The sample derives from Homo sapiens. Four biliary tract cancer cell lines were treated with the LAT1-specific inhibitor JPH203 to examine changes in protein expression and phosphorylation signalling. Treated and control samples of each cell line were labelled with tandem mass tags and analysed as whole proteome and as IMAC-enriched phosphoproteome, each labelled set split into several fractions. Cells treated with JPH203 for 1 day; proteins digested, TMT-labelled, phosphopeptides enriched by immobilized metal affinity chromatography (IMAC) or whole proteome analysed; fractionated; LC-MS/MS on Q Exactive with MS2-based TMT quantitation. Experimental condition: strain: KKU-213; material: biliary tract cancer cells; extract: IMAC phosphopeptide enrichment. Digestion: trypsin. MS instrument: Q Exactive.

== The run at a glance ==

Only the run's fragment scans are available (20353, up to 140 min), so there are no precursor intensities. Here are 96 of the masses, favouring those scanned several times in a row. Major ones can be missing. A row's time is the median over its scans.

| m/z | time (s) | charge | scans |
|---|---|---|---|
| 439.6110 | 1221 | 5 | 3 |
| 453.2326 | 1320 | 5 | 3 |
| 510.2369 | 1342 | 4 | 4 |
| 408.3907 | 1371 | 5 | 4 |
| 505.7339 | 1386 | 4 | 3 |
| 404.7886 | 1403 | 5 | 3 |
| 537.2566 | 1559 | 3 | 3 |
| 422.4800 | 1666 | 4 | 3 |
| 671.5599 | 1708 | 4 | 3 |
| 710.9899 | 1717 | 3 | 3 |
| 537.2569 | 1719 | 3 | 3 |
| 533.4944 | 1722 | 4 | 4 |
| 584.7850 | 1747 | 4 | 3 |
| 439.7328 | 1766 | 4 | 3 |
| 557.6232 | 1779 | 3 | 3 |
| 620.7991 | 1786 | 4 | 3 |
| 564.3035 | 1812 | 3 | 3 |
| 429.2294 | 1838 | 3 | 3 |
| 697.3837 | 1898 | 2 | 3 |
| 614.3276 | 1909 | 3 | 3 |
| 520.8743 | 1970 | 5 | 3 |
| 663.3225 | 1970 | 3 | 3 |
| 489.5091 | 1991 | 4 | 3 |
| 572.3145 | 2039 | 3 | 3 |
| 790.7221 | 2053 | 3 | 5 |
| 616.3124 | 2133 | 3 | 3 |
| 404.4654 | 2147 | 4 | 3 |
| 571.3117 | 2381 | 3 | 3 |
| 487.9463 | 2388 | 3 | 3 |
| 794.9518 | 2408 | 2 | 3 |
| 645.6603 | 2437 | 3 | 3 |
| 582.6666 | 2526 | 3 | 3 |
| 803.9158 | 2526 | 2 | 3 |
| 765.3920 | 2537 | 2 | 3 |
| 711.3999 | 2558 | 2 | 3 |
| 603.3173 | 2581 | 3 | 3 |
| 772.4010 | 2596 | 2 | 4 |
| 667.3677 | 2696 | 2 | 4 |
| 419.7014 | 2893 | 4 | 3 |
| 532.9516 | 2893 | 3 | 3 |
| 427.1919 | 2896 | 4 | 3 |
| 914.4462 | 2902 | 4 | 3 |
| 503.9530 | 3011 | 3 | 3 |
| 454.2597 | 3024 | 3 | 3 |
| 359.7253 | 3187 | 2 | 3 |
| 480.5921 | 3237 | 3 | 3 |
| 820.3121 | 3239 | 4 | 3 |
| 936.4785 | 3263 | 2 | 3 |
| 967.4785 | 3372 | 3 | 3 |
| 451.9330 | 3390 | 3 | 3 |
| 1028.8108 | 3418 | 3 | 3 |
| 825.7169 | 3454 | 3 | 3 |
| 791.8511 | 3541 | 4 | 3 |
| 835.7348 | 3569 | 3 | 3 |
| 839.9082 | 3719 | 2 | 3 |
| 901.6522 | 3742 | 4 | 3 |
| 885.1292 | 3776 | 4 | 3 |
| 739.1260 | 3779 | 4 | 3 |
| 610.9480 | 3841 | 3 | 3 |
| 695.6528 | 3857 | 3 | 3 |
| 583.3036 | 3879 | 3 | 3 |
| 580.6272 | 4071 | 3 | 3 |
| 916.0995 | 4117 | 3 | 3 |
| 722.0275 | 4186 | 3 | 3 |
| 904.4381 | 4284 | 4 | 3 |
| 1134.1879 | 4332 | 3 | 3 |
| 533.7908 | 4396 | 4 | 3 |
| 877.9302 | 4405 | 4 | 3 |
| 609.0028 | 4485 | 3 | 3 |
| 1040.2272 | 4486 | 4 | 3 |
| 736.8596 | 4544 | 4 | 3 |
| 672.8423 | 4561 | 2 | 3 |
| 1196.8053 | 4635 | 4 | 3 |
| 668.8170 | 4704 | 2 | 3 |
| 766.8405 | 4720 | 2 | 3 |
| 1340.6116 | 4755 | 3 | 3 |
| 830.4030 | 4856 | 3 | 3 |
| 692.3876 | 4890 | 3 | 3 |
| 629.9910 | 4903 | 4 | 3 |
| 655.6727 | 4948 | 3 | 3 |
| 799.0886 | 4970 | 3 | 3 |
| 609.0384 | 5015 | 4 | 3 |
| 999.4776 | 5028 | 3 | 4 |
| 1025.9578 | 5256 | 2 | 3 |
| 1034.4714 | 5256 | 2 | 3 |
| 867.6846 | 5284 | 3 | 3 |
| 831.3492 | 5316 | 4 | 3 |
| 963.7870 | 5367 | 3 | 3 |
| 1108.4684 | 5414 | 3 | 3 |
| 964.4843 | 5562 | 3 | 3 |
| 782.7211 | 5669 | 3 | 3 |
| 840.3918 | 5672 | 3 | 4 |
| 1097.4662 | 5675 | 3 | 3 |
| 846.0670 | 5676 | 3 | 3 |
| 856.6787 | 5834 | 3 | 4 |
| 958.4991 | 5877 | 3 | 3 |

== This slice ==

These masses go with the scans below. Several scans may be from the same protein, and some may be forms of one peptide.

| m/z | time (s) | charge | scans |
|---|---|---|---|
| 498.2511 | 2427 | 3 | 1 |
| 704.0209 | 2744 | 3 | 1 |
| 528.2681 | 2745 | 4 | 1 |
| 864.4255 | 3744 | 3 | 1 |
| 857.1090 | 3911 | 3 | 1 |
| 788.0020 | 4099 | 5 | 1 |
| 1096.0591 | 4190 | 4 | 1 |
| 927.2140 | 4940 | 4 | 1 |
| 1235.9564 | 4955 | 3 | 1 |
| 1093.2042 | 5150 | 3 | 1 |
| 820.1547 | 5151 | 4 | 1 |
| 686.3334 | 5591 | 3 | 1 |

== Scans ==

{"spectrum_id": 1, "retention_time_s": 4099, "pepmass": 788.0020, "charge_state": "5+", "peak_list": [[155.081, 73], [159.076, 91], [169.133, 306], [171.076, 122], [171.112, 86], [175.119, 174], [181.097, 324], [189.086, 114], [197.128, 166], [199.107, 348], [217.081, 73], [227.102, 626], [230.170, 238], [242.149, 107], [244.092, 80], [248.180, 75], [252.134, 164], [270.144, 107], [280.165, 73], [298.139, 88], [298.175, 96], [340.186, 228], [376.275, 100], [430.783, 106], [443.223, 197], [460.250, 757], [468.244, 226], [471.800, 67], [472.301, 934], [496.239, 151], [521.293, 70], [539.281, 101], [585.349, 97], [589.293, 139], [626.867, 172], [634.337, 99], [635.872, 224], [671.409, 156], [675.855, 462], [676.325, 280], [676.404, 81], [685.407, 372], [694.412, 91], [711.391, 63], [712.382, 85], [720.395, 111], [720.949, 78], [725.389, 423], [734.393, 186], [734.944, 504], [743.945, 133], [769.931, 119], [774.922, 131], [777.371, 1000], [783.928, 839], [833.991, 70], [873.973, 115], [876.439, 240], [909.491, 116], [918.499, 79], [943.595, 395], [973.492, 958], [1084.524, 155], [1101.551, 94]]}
Peaks accounted for:
* 175.119 = y1
* 460.250 = y4
* 589.293 = y5
* 676.325 = y6
* 777.371 = y7
* 876.439 = y8
* 973.492 = y9
* 1101.551 = y10
* 430.783 = b4²⁺
* 521.293 = b5²⁺
* 634.337 = b7²⁺
* 734.393 = b9²⁺
* 783.928 = b10²⁺
* 918.499 = b13²⁺
* 443.223 = y4-NH3
* 1084.524 = y10-NH3
* 943.595 = b5-H3PO4
* 472.301 = b5-H3PO4²⁺
* 585.349 = b7-H3PO4²⁺
* 635.872 = b8-H3PO4²⁺
* 675.855 = b8-H2O²⁺
* 685.407 = b9-H3PO4²⁺
* 725.389 = b9-H2O²⁺
* 734.944 = b10-H3PO4²⁺
* 774.922 = b10-H2O²⁺
* 833.991 = b12-H3PO4²⁺
* 873.973 = b12-H2O²⁺
* 909.491 = b13-H2O²⁺
* 159.076 = int(AS)
* 169.133 = int(VP-CO)
* 171.076 = int(ST-H2O)
* 171.112 = int(PT-CO)
* 181.097 = int(PT-H2O)
* 189.086 = int(ST)
* 197.128 = int(VP)
* 199.107 = int(PT)
* 217.081 = int(TD)
* 227.102 = int(PE)
* 242.149 = int(LQ)
* 244.092 = int(DQ)
* 252.134 = int(PTA-H2O)
* 270.144 = int(PTA)
* 280.165 = int(VPT-H2O)
* 298.139 = int(APE)
* 298.175 = int(VPT)
* 340.186 = int(PEL)
* 468.244 = int(PELQ)
* 496.239 = int(PTAPE)
* 539.281 = int(K[TMT6plex]T[Phospho])
* 230.170 = tag ion
Call: [TMT6plex]-SSVK[TMT6plex]T[Phospho]PETVVPTAPELQASASTDQPVTSEPTSR
Confidence: 0.85
Also possible: [TMT6plex]-SS[Phospho]VK[TMT6plex]TPETVVPTAPELQASASTDQPVTSEPTSR (0.05); [TMT6plex]-S[Phospho]SVK[TMT6plex]TPETVVPTAPELQASASTDQPVTSEPTSR (0.05)
These differ only in where the modification sits.
From: Mediator of DNA damage checkpoint protein 1 (MDC1, Q14676)

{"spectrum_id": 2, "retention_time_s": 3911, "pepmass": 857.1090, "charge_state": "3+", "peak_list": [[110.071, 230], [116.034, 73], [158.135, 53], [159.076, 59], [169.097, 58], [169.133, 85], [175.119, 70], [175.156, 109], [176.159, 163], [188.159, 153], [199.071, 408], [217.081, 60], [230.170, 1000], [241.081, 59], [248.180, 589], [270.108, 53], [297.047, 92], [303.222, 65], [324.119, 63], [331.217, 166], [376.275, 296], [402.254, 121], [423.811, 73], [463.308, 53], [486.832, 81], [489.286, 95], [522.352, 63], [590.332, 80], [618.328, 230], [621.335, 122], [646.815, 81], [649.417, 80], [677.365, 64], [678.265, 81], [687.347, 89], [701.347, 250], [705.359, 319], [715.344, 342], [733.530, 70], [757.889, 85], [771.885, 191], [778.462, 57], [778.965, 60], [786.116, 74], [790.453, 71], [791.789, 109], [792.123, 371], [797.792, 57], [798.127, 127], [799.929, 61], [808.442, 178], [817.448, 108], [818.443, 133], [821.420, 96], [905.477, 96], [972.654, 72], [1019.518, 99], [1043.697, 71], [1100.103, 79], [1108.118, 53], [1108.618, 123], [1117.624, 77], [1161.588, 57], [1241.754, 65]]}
Peaks accounted for:
* 376.275 = y1
* 733.530 = y2
* 423.811 = y3²⁺
* 331.217 = b1
* 402.254 = b2
* 489.286 = b3
* 618.328 = b4
* 705.359 = b5
* 818.443 = b6
* 905.477 = b7
* 1019.518 = b8
* 972.654 = y5-H3PO4
* 486.832 = y5-H3PO4²⁺
* 1043.697 = y6-H3PO4
* 522.352 = y6-H3PO4²⁺
* 687.347 = b5-H2O
* 303.222 = a1
* 590.332 = a4
* 677.365 = a5
* 790.453 = a6
* 230.170 = tag ion
Call: [TMT6plex]-TASESISNLS[Phospho]EAGS[Phospho]IK[TMT6plex]K[TMT6plex]
Confidence: 0.99
Also possible: nothing close
From: CAP-Gly domain-containing linker protein 1 (CLIP1, P30622)

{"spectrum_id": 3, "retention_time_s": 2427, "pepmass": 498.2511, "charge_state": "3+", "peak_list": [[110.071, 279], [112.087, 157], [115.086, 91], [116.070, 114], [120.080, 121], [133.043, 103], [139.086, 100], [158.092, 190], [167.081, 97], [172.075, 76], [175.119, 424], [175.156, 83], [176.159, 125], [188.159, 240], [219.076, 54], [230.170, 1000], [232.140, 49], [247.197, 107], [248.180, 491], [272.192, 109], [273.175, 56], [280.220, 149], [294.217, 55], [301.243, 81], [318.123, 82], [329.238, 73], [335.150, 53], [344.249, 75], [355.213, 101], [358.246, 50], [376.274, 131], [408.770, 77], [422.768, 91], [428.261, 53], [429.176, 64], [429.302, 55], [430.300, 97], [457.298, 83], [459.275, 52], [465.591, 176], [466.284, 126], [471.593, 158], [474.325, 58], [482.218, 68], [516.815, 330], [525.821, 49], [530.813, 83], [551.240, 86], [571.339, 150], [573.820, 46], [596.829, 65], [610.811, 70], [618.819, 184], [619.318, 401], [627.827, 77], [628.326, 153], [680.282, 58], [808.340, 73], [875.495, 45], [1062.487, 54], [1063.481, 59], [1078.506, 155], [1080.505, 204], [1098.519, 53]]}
Peaks accounted for:
* 175.119 = y1
* 335.150 = y2
* 482.218 = y3
* 294.217 = b1²⁺
* 358.246 = b2²⁺
* 422.768 = b3²⁺
* 158.092 = y1-NH3
* 318.123 = y2-NH3
* 551.240 = y4-H3PO4
* 680.282 = y5-H3PO4
* 808.340 = y6-H3PO4
* 530.813 = b5-H3PO4²⁺
* 465.591 = parent-H3PO4³⁺
* 112.087 = imm R-NH3
* 120.080 = imm F
* 133.043 = imm C(cam)
* 230.170 = tag ion
Call: [TMT6plex]-K[TMT6plex]QES[Phospho]FC[Carbamidomethyl]R
Confidence: 0.99
Also possible: nothing close
From: GRIP1-associated protein 1 (GRIPAP1, Q4V328)

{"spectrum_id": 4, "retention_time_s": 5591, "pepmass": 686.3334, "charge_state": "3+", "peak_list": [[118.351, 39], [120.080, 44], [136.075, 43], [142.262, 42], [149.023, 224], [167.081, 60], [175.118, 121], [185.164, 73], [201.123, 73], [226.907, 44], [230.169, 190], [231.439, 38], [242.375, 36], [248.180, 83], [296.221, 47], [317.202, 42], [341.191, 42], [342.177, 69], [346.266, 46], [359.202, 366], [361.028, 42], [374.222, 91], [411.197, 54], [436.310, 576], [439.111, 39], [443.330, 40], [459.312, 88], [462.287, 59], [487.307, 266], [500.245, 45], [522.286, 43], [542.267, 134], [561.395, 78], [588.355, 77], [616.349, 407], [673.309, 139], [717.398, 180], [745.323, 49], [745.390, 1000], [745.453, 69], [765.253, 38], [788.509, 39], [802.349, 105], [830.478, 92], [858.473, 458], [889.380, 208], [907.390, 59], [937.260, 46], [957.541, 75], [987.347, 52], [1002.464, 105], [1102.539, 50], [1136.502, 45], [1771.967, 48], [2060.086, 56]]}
Peaks accounted for:
* 175.118 = y1
* 359.202 = y3
* 987.347 = y8
* 317.202 = b1
* 374.222 = b2
* 487.307 = b3
* 616.349 = b4
* 745.390 = b5
* 858.473 = b6
* 957.541 = b7
* 341.191 = y3-H2O
* 342.177 = y3-NH3
* 542.267 = y5-H3PO4
* 673.309 = y6-H3PO4
* 802.349 = y7-H3PO4
* 889.380 = y8-H3PO4
* 1002.464 = y9-H3PO4
* 459.312 = a3
* 588.355 = a4
* 717.398 = a5
* 830.478 = a6
* 201.123 = int(LS)
* 230.169 = tag ion
Call: [TMT6plex]-SGLEELVLSEMNS[Phospho]PSR
Confidence: 0.99
Also possible: nothing close
From: GRIP1-associated protein 1 (GRIPAP1, Q4V328)

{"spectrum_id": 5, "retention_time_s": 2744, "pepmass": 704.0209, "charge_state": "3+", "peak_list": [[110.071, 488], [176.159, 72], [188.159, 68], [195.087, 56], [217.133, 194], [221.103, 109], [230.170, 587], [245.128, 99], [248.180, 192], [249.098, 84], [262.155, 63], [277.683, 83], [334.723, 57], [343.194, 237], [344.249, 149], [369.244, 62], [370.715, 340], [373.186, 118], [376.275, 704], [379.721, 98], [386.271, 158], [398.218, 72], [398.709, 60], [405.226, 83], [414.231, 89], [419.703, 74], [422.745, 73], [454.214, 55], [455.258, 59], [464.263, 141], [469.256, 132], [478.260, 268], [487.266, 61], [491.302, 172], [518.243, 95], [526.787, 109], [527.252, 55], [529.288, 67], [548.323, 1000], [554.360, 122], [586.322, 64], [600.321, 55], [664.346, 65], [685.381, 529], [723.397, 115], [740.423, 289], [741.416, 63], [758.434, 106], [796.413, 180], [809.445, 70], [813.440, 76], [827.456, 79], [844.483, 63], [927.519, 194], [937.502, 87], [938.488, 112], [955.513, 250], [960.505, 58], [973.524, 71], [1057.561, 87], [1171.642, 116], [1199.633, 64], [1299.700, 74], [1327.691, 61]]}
Peaks accounted for:
* 376.275 = y1
* 491.302 = y2
* 548.323 = y3
* 685.381 = y4
* 343.194 = y4²⁺
* 813.440 = y5
* 960.505 = y6
* 1057.561 = y7
* 529.288 = y7²⁺
* 386.271 = b1
* 419.703 = b5²⁺
* 527.252 = b7²⁺
* 796.413 = y5-NH3
* 398.218 = y5-H2O²⁺
* 398.709 = y5-NH3²⁺
* 554.360 = b3-H3PO4
* 277.683 = b3-H3PO4²⁺
* 740.423 = b5-H3PO4
* 370.715 = b5-H3PO4²⁺
* 827.456 = b6-H3PO4
* 414.231 = b6-H3PO4²⁺
* 454.214 = b6-H2O²⁺
* 955.513 = b7-H3PO4
* 478.260 = b7-H3PO4²⁺
* 518.243 = b7-H2O²⁺
* 526.787 = b8-H3PO4²⁺
* 1199.633 = b9-H3PO4
* 600.321 = b9-H3PO4²⁺
* 1327.691 = b10-H3PO4
* 664.346 = b10-H3PO4²⁺
* 195.087 = int(HG)
* 217.133 = int(PF-CO)
* 245.128 = int(PF)
* 373.186 = int(QPF)
* 110.071 = imm H
* 230.170 = tag ion
Call: [TMT6plex]-RVS[Phospho]ADSQPFQHGDK[TMT6plex]
Confidence: 0.95
Also possible: [TMT6plex]-RVSADS[Phospho]QPFQHGDK[TMT6plex] (0.05)
These differ only in where the modification sits.
From: E3 ubiquitin-protein ligase MIB2 (MIB2, Q96AX9)

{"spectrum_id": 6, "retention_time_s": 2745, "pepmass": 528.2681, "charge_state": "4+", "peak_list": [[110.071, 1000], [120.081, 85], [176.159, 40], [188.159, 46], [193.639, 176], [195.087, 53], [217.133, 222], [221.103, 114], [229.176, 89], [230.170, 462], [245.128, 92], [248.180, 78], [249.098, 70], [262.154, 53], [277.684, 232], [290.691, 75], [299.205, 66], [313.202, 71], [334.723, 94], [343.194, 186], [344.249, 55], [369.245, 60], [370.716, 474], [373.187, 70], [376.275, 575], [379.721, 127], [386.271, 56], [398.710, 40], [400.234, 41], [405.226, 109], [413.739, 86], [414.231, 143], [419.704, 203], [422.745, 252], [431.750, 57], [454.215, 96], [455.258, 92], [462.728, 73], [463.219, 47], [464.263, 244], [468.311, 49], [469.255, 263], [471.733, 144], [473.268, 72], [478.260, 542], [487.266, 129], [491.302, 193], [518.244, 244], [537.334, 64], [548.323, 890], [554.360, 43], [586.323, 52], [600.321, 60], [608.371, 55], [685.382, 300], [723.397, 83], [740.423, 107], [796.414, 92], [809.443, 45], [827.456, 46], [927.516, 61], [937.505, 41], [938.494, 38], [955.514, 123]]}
The same neutral mass as scan 5, in a different charge state and at about the same time. The peaks in common include scan 5's b1, b5²⁺, y1, y2, y3, y4 and y4²⁺.
Peaks accounted for:
* 376.275 = y1
* 491.302 = y2
* 548.323 = y3
* 685.382 = y4
* 343.194 = y4²⁺
* 386.271 = b1
* 193.639 = b1²⁺
* 419.704 = b5²⁺
* 463.219 = b6²⁺
* 796.414 = y5-NH3
* 398.710 = y5-NH3²⁺
* 468.311 = b2-NH3
* 554.360 = b3-H3PO4
* 277.684 = b3-H3PO4²⁺
* 313.202 = b4-H3PO4²⁺
* 740.423 = b5-H3PO4
* 370.716 = b5-H3PO4²⁺
* 827.456 = b6-H3PO4
* 414.231 = b6-H3PO4²⁺
* 454.215 = b6-H2O²⁺
* 955.514 = b7-H3PO4
* 478.260 = b7-H3PO4²⁺
* 518.244 = b7-H2O²⁺
* 600.321 = b9-H3PO4²⁺
* 195.087 = int(HG)
* 217.133 = int(PF-CO)
* 245.128 = int(PF)
* 373.187 = int(QPF)
* 110.071 = imm H
* 120.081 = imm F
* 230.170 = tag ion
Call: [TMT6plex]-RVS[Phospho]ADSQPFQHGDK[TMT6plex]
Confidence: 0.99
Also possible: nothing close
From: E3 ubiquitin-protein ligase MIB2 (MIB2, Q96AX9)

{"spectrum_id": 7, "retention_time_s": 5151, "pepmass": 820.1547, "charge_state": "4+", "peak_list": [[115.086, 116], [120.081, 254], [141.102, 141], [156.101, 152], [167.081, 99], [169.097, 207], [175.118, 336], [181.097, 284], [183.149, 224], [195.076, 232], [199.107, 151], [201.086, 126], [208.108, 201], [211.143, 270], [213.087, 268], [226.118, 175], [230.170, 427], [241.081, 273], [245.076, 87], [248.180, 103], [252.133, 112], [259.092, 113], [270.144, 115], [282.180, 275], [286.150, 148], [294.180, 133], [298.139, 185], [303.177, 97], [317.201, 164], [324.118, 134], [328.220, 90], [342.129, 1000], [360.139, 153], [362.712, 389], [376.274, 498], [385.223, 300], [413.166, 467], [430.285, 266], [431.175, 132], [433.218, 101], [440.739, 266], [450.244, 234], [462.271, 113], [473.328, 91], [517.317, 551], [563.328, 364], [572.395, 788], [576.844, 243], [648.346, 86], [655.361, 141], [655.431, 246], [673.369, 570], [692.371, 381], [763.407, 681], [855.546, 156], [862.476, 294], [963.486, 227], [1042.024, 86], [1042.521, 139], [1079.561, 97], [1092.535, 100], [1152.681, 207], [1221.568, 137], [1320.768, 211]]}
Peaks accounted for:
* 175.118 = y1
* 303.177 = y2
* 450.244 = y3
* 563.328 = y4
* 692.371 = y5
* 763.407 = y6
* 862.476 = y7
* 1042.024 = y18²⁺
* 317.201 = b1
* 430.285 = b2
* 517.317 = b3
* 286.150 = y2-NH3
* 433.218 = y3-NH3
* 673.369 = b5-H3PO4
* 298.139 = int(PAE)
* 648.346 = int(PPRPAE)
* 120.081 = imm F
* 230.170 = tag ion
* 1042.521 = y18²⁺ 13C
Call: [TMT6plex]-SLSSS[Phospho]PQAQPPRPAELSDEEVAELFQR
Confidence: 0.60
Also possible: [TMT6plex]-SLSS[Phospho]SPQAQPPRPAELSDEEVAELFQR (0.25)
These differ only in where the modification sits.
From: GRIP1-associated protein 1 (GRIPAP1, Q4V328)

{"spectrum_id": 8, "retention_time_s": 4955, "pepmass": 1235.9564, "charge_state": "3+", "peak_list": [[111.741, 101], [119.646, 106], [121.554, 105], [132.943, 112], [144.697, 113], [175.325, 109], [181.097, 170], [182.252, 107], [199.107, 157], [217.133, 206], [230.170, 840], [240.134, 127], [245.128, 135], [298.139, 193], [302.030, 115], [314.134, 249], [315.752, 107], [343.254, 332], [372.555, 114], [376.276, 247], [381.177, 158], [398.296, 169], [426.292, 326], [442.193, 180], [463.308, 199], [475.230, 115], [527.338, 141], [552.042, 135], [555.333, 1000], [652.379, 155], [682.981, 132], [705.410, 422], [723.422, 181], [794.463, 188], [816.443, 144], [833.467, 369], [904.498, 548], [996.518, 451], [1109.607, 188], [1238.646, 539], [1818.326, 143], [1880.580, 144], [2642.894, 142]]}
Peaks accounted for:
* 376.276 = y1
* 463.308 = y2
* 705.410 = y5
* 833.467 = y6
* 904.498 = y7
* 426.292 = b2
* 555.333 = b3
* 652.379 = b4
* 723.422 = b5
* 794.463 = b6
* 996.518 = b8
* 1109.607 = b9
* 1238.646 = b10
* 816.443 = y6-NH3
* 398.296 = a2
* 527.338 = a3
* 181.097 = int(PT-H2O)
* 199.107 = int(PT)
* 217.133 = int(PF-CO)
* 240.134 = int(PAA)
* 245.128 = int(PF)
* 298.139 = int(EPA)
* 314.134 = int(PTD)
* 442.193 = int(PTDQ)
* 230.170 = tag ion
Call: [TMT6plex]-PVEPAASDLEPFT[Phospho]PTDQSVTPEAIAQGGQSK[TMT6plex]
Confidence: 0.45
Also possible: [TMT6plex]-PVEPAASDLEPFTPTDQSVT[Phospho]PEAIAQGGQSK[TMT6plex] (0.25); [TMT6plex]-PVEPAASDLEPFTPTDQS[Phospho]VTPEAIAQGGQSK[TMT6plex] (0.10); [TMT6plex]-PVEPAASDLEPFTPT[Phospho]DQSVTPEAIAQGGQSK[TMT6plex] (0.05)
These differ only in where the modification sits.
From: Mediator of DNA damage checkpoint protein 1 (MDC1, Q14676)

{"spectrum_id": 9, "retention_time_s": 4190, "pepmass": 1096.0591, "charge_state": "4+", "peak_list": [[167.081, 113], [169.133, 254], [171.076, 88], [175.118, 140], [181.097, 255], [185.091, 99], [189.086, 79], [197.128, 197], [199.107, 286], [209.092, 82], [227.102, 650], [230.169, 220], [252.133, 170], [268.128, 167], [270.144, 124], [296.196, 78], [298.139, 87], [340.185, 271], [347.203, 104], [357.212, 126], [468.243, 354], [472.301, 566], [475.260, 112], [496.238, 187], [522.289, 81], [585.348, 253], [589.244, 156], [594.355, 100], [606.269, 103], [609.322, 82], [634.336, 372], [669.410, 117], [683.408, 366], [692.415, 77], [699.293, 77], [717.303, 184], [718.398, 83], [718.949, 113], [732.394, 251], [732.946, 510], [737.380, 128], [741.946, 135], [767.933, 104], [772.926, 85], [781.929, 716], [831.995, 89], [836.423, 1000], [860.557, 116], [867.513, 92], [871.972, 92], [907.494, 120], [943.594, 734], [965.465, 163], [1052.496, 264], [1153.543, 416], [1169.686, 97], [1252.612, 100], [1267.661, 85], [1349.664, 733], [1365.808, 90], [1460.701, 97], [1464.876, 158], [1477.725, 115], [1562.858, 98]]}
Peaks accounted for:
* 175.118 = y1
* 347.203 = y3
* 860.557 = b4
* 1267.661 = b7
* 634.336 = b7²⁺
* 943.594 = b5-H3PO4
* 472.301 = b5-H3PO4²⁺
* 1169.686 = b7-H3PO4
* 585.348 = b7-H3PO4²⁺
* 230.169 = tag ion
Call: [TMT6plex]-SSVK[TMT6plex]T[Phospho]PETVVPAAPELQPSTSTDQPVT[Phospho]PEPTSRATR at M+1
Confidence: 0.10
Also possible: [TMT6plex]-SSVK[TMT6plex]T[Phospho]PETVVPAAPELQPSTSTDQPVTPEPTS[Phospho]RATR at M+1 (0.10); [TMT6plex]-SSVK[TMT6plex]T[Phospho]PETVVPAAPELQPSTSTDQPVTPEPT[Phospho]SRATR at M+1 (0.05); [TMT6plex]-SSVK[TMT6plex]T[Phospho]PETVVPAAPELQPS[Phospho]TSTDQPVTPEPTSRATR at M+1 (0.05)
These differ only in where the modification sits.
From: Mediator of DNA damage checkpoint protein 1 (MDC1, Q14676), if the peptide is right

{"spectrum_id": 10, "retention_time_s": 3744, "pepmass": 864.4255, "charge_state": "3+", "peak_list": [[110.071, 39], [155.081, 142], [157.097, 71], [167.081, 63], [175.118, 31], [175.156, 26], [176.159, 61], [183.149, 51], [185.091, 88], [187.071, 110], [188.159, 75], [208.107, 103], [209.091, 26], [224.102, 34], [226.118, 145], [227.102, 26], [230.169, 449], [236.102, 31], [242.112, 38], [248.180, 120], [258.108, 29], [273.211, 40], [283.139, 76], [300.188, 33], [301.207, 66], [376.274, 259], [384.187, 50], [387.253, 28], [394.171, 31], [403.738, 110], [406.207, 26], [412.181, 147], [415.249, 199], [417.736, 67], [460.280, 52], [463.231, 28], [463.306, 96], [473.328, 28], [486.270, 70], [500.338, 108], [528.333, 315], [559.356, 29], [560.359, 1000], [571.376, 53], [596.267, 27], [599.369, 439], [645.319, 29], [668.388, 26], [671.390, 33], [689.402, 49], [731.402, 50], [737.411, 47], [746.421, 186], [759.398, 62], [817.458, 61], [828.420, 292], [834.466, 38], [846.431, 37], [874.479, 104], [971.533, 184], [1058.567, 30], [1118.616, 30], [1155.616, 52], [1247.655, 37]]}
Peaks accounted for:
* 376.274 = y1
* 463.306 = y2
* 560.359 = y3
* 689.402 = y4
* 746.421 = y5
* 817.458 = y6
* 874.479 = y7
* 971.533 = y8
* 486.270 = y8²⁺
* 1058.567 = y9
* 1155.616 = y10
* 301.207 = b1
* 415.249 = b2
* 528.333 = b3
* 599.369 = b4
* 759.398 = b5
* 671.390 = y4-H2O
* 828.420 = b6-H3PO4
* 273.211 = a1
* 387.253 = a2
* 500.338 = a3
* 571.376 = a4
* 731.402 = a5
* 155.081 = int(PG)
* 157.097 = int(PS-CO)
* 167.081 = int(PS-H2O)
* 185.091 = int(PS)
* 187.071 = int(GE)
* 209.091 = int(EP-H2O)
* 224.102 = int(SPG-H2O)
* 226.118 = int(PGA)
* 227.102 = int(EP)
* 242.112 = int(SPG)
* 258.108 = int(AGE)
* 283.139 = int(PGAG)
* 412.181 = int(PGAGE)
* 230.169 = tag ion
Call: [TMT6plex]-ANLAC[Carbamidomethyl]S[Phospho]PLGGGEPSPGAGEPSK[TMT6plex]
Confidence: 0.95
Also possible: nothing close
From: Proline-rich protein 12 (PRR12, Q9ULL5)

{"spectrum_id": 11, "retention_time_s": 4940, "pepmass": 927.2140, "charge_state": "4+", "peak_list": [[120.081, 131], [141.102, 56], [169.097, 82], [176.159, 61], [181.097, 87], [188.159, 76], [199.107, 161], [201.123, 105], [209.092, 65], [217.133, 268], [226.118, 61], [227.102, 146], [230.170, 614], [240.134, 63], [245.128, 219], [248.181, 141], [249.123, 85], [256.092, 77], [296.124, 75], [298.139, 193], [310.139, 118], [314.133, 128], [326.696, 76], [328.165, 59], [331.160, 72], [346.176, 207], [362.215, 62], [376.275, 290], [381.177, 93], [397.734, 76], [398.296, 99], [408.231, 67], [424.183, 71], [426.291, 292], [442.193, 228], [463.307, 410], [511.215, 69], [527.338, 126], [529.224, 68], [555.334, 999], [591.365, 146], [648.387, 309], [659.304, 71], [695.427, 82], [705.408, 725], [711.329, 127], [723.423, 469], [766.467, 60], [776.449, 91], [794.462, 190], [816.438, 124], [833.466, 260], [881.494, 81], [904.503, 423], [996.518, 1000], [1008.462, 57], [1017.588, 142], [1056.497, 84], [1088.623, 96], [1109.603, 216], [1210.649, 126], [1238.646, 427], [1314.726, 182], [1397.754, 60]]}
Peaks accounted for:
* 376.275 = y1
* 463.307 = y2
* 591.365 = y3
* 648.387 = y4
* 705.408 = y5
* 833.466 = y6
* 904.503 = y7
* 1017.588 = y8
* 1088.623 = y9
* 1314.726 = y11
* 426.291 = b2
* 555.334 = b3
* 723.423 = b5
* 794.462 = b6
* 881.494 = b7
* 996.518 = b8
* 1109.603 = b9
* 1238.646 = b10
* 816.438 = y6-NH3
* 408.231 = y6-H2O²⁺
* 1397.754 = y12-H3PO4
* 776.449 = b6-H2O
* 398.296 = a2
* 527.338 = a3
* 695.427 = a5
* 766.467 = a6
* 1210.649 = a10
* 141.102 = int(PA-CO)
* 169.097 = int(PA)
* 181.097 = int(TP-H2O)
* 199.107 = int(TP)
* 209.092 = int(EP-H2O)
* 217.133 = int(PF-CO)
* 227.102 = int(EP)
* 240.134 = int(PAA)
* 245.128 = int(PF)
* 249.123 = int(FT)
* 296.124 = int(PTD-H2O)
* 298.139 = int(EPA)
* 314.133 = int(PTD)
* 328.165 = int(PFT-H2O)
* 346.176 = int(PFT)
* 442.193 = int(PTDQ)
* 529.224 = int(PTDQS)
* 659.304 = int(PFTPTD)
* 120.081 = imm F
* 230.170 = tag ion
Call: [TMT6plex]-PVEPAASDLEPFTPTDQSVT[Phospho]PEAIAQGGQSK[TMT6plex]
Confidence: 0.45
Also possible: [TMT6plex]-PVEPAASDLEPFT[Phospho]PTDQSVTPEAIAQGGQSK[TMT6plex] (0.40); [TMT6plex]-PVEPAASDLEPFTPTDQS[Phospho]VTPEAIAQGGQSK[TMT6plex] (0.05); [TMT6plex]-PVEPAASDLEPFTPT[Phospho]DQSVTPEAIAQGGQSK[TMT6plex] (0.05)
These differ only in where the modification sits.
From: Mediator of DNA damage checkpoint protein 1 (MDC1, Q14676)

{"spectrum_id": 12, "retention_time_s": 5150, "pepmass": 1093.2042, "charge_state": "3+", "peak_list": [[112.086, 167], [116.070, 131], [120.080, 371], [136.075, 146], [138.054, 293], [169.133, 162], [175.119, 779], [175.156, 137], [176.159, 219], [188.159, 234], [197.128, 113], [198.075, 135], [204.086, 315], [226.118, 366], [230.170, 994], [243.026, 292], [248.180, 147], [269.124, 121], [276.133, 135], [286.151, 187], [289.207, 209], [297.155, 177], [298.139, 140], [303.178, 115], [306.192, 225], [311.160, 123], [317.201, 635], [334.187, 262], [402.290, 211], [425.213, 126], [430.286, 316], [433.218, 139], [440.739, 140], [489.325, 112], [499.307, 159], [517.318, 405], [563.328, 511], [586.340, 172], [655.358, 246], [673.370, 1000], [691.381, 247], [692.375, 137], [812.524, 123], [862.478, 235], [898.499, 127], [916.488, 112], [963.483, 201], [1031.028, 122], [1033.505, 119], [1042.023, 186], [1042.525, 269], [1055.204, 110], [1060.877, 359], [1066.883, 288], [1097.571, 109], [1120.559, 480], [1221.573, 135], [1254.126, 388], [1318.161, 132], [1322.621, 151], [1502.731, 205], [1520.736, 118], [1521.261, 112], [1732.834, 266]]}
Peaks accounted for:
* 175.119 = y1
* 303.178 = y2
* 563.328 = y4
* 692.375 = y5
* 862.478 = y7
* 1120.559 = y9
* 1322.621 = y11
* 1732.834 = y15
* 1042.023 = y18²⁺
* 1254.126 = y22²⁺
* 317.201 = b1
* 430.286 = b2
* 517.318 = b3
* 286.151 = y2-NH3
* 433.218 = y3-NH3
* 1033.505 = y18-NH3²⁺
* 499.307 = b3-H2O
* 586.340 = b4-H2O
* 673.370 = b5-H3PO4
* 1097.571 = b9-H3PO4
* 289.207 = a1
* 402.290 = a2
* 489.325 = a3
* 226.118 = int(PQ)
* 276.133 = int(FQ)
* 297.155 = int(PQA)
* 298.139 = int(PAE)
* 425.213 = int(PQAQ)
* 112.086 = imm R-NH3
* 120.080 = imm F
* 230.170 = tag ion
* 1042.525 = y18²⁺ 13C
Call: [TMT6plex]-SLSSS[Phospho]PQAQPPRPAELSDEEVAELFQR
Confidence: 0.90
Also possible: [TMT6plex]-SLSS[Phospho]SPQAQPPRPAELSDEEVAELFQR (0.10)
These differ only in where the modification sits.
From: GRIP1-associated protein 1 (GRIPAP1, Q4V328)

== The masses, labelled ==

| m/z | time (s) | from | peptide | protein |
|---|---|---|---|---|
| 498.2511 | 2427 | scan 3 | [TMT6plex]-K[TMT6plex]QES[Phospho]FC[Carbamidomethyl]R | GRIPAP1 |
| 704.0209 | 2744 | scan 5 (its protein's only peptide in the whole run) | [TMT6plex]-RVS[Phospho]ADSQPFQHGDK[TMT6plex] (site uncertain) | MIB2 (rests on one peptide) |
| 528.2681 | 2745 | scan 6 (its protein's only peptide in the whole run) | [TMT6plex]-RVS[Phospho]ADSQPFQHGDK[TMT6plex] | MIB2 (rests on one peptide) |
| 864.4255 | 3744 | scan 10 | [TMT6plex]-ANLAC[Carbamidomethyl]S[Phospho]PLGGGEPSPGAGEPSK[TMT6plex] | PRR12 |
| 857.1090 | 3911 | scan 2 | [TMT6plex]-TASESISNLS[Phospho]EAGS[Phospho]IK[TMT6plex]K[TMT6plex] | CLIP1 |
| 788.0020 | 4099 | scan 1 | [TMT6plex]-SSVK[TMT6plex]T[Phospho]PETVVPTAPELQASASTDQPVTSEPTSR (site uncertain) | MDC1 |
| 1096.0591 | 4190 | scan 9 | [TMT6plex]-SSVK[TMT6plex]T[Phospho]PETVVPAAPELQPSTSTDQPVT[Phospho]PEPTSRATR at M+1 (only a guess) | MDC1, if the peptide is right |
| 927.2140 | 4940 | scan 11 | [TMT6plex]-PVEPAASDLEPFTPTDQSVT[Phospho]PEAIAQGGQSK[TMT6plex] (site uncertain) | MDC1 |
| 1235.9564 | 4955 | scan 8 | [TMT6plex]-PVEPAASDLEPFT[Phospho]PTDQSVTPEAIAQGGQSK[TMT6plex] (site uncertain) | MDC1 |
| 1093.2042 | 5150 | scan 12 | [TMT6plex]-SLSSS[Phospho]PQAQPPRPAELSDEEVAELFQR (site uncertain) | GRIPAP1 |
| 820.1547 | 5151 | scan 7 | [TMT6plex]-SLSSS[Phospho]PQAQPPRPAELSDEEVAELFQR (site uncertain) | GRIPAP1 |
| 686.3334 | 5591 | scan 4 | [TMT6plex]-SGLEELVLSEMNS[Phospho]PSR | GRIPAP1 |

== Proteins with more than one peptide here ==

- Scans 1, 8 and 11: 2 peptides of Mediator of DNA damage checkpoint protein 1 (MDC1, Q14676). These scans cover residues 1481-1513 and 1652-1682 of its 2089 residues. Scan 9 may belong here too.
- Scans 3, 4, 7 and 12: 3 peptides of GRIP1-associated protein 1 (GRIPAP1, Q4V328). These scans cover residues 238-244, 643-658 and 688-714 of its 841 residues.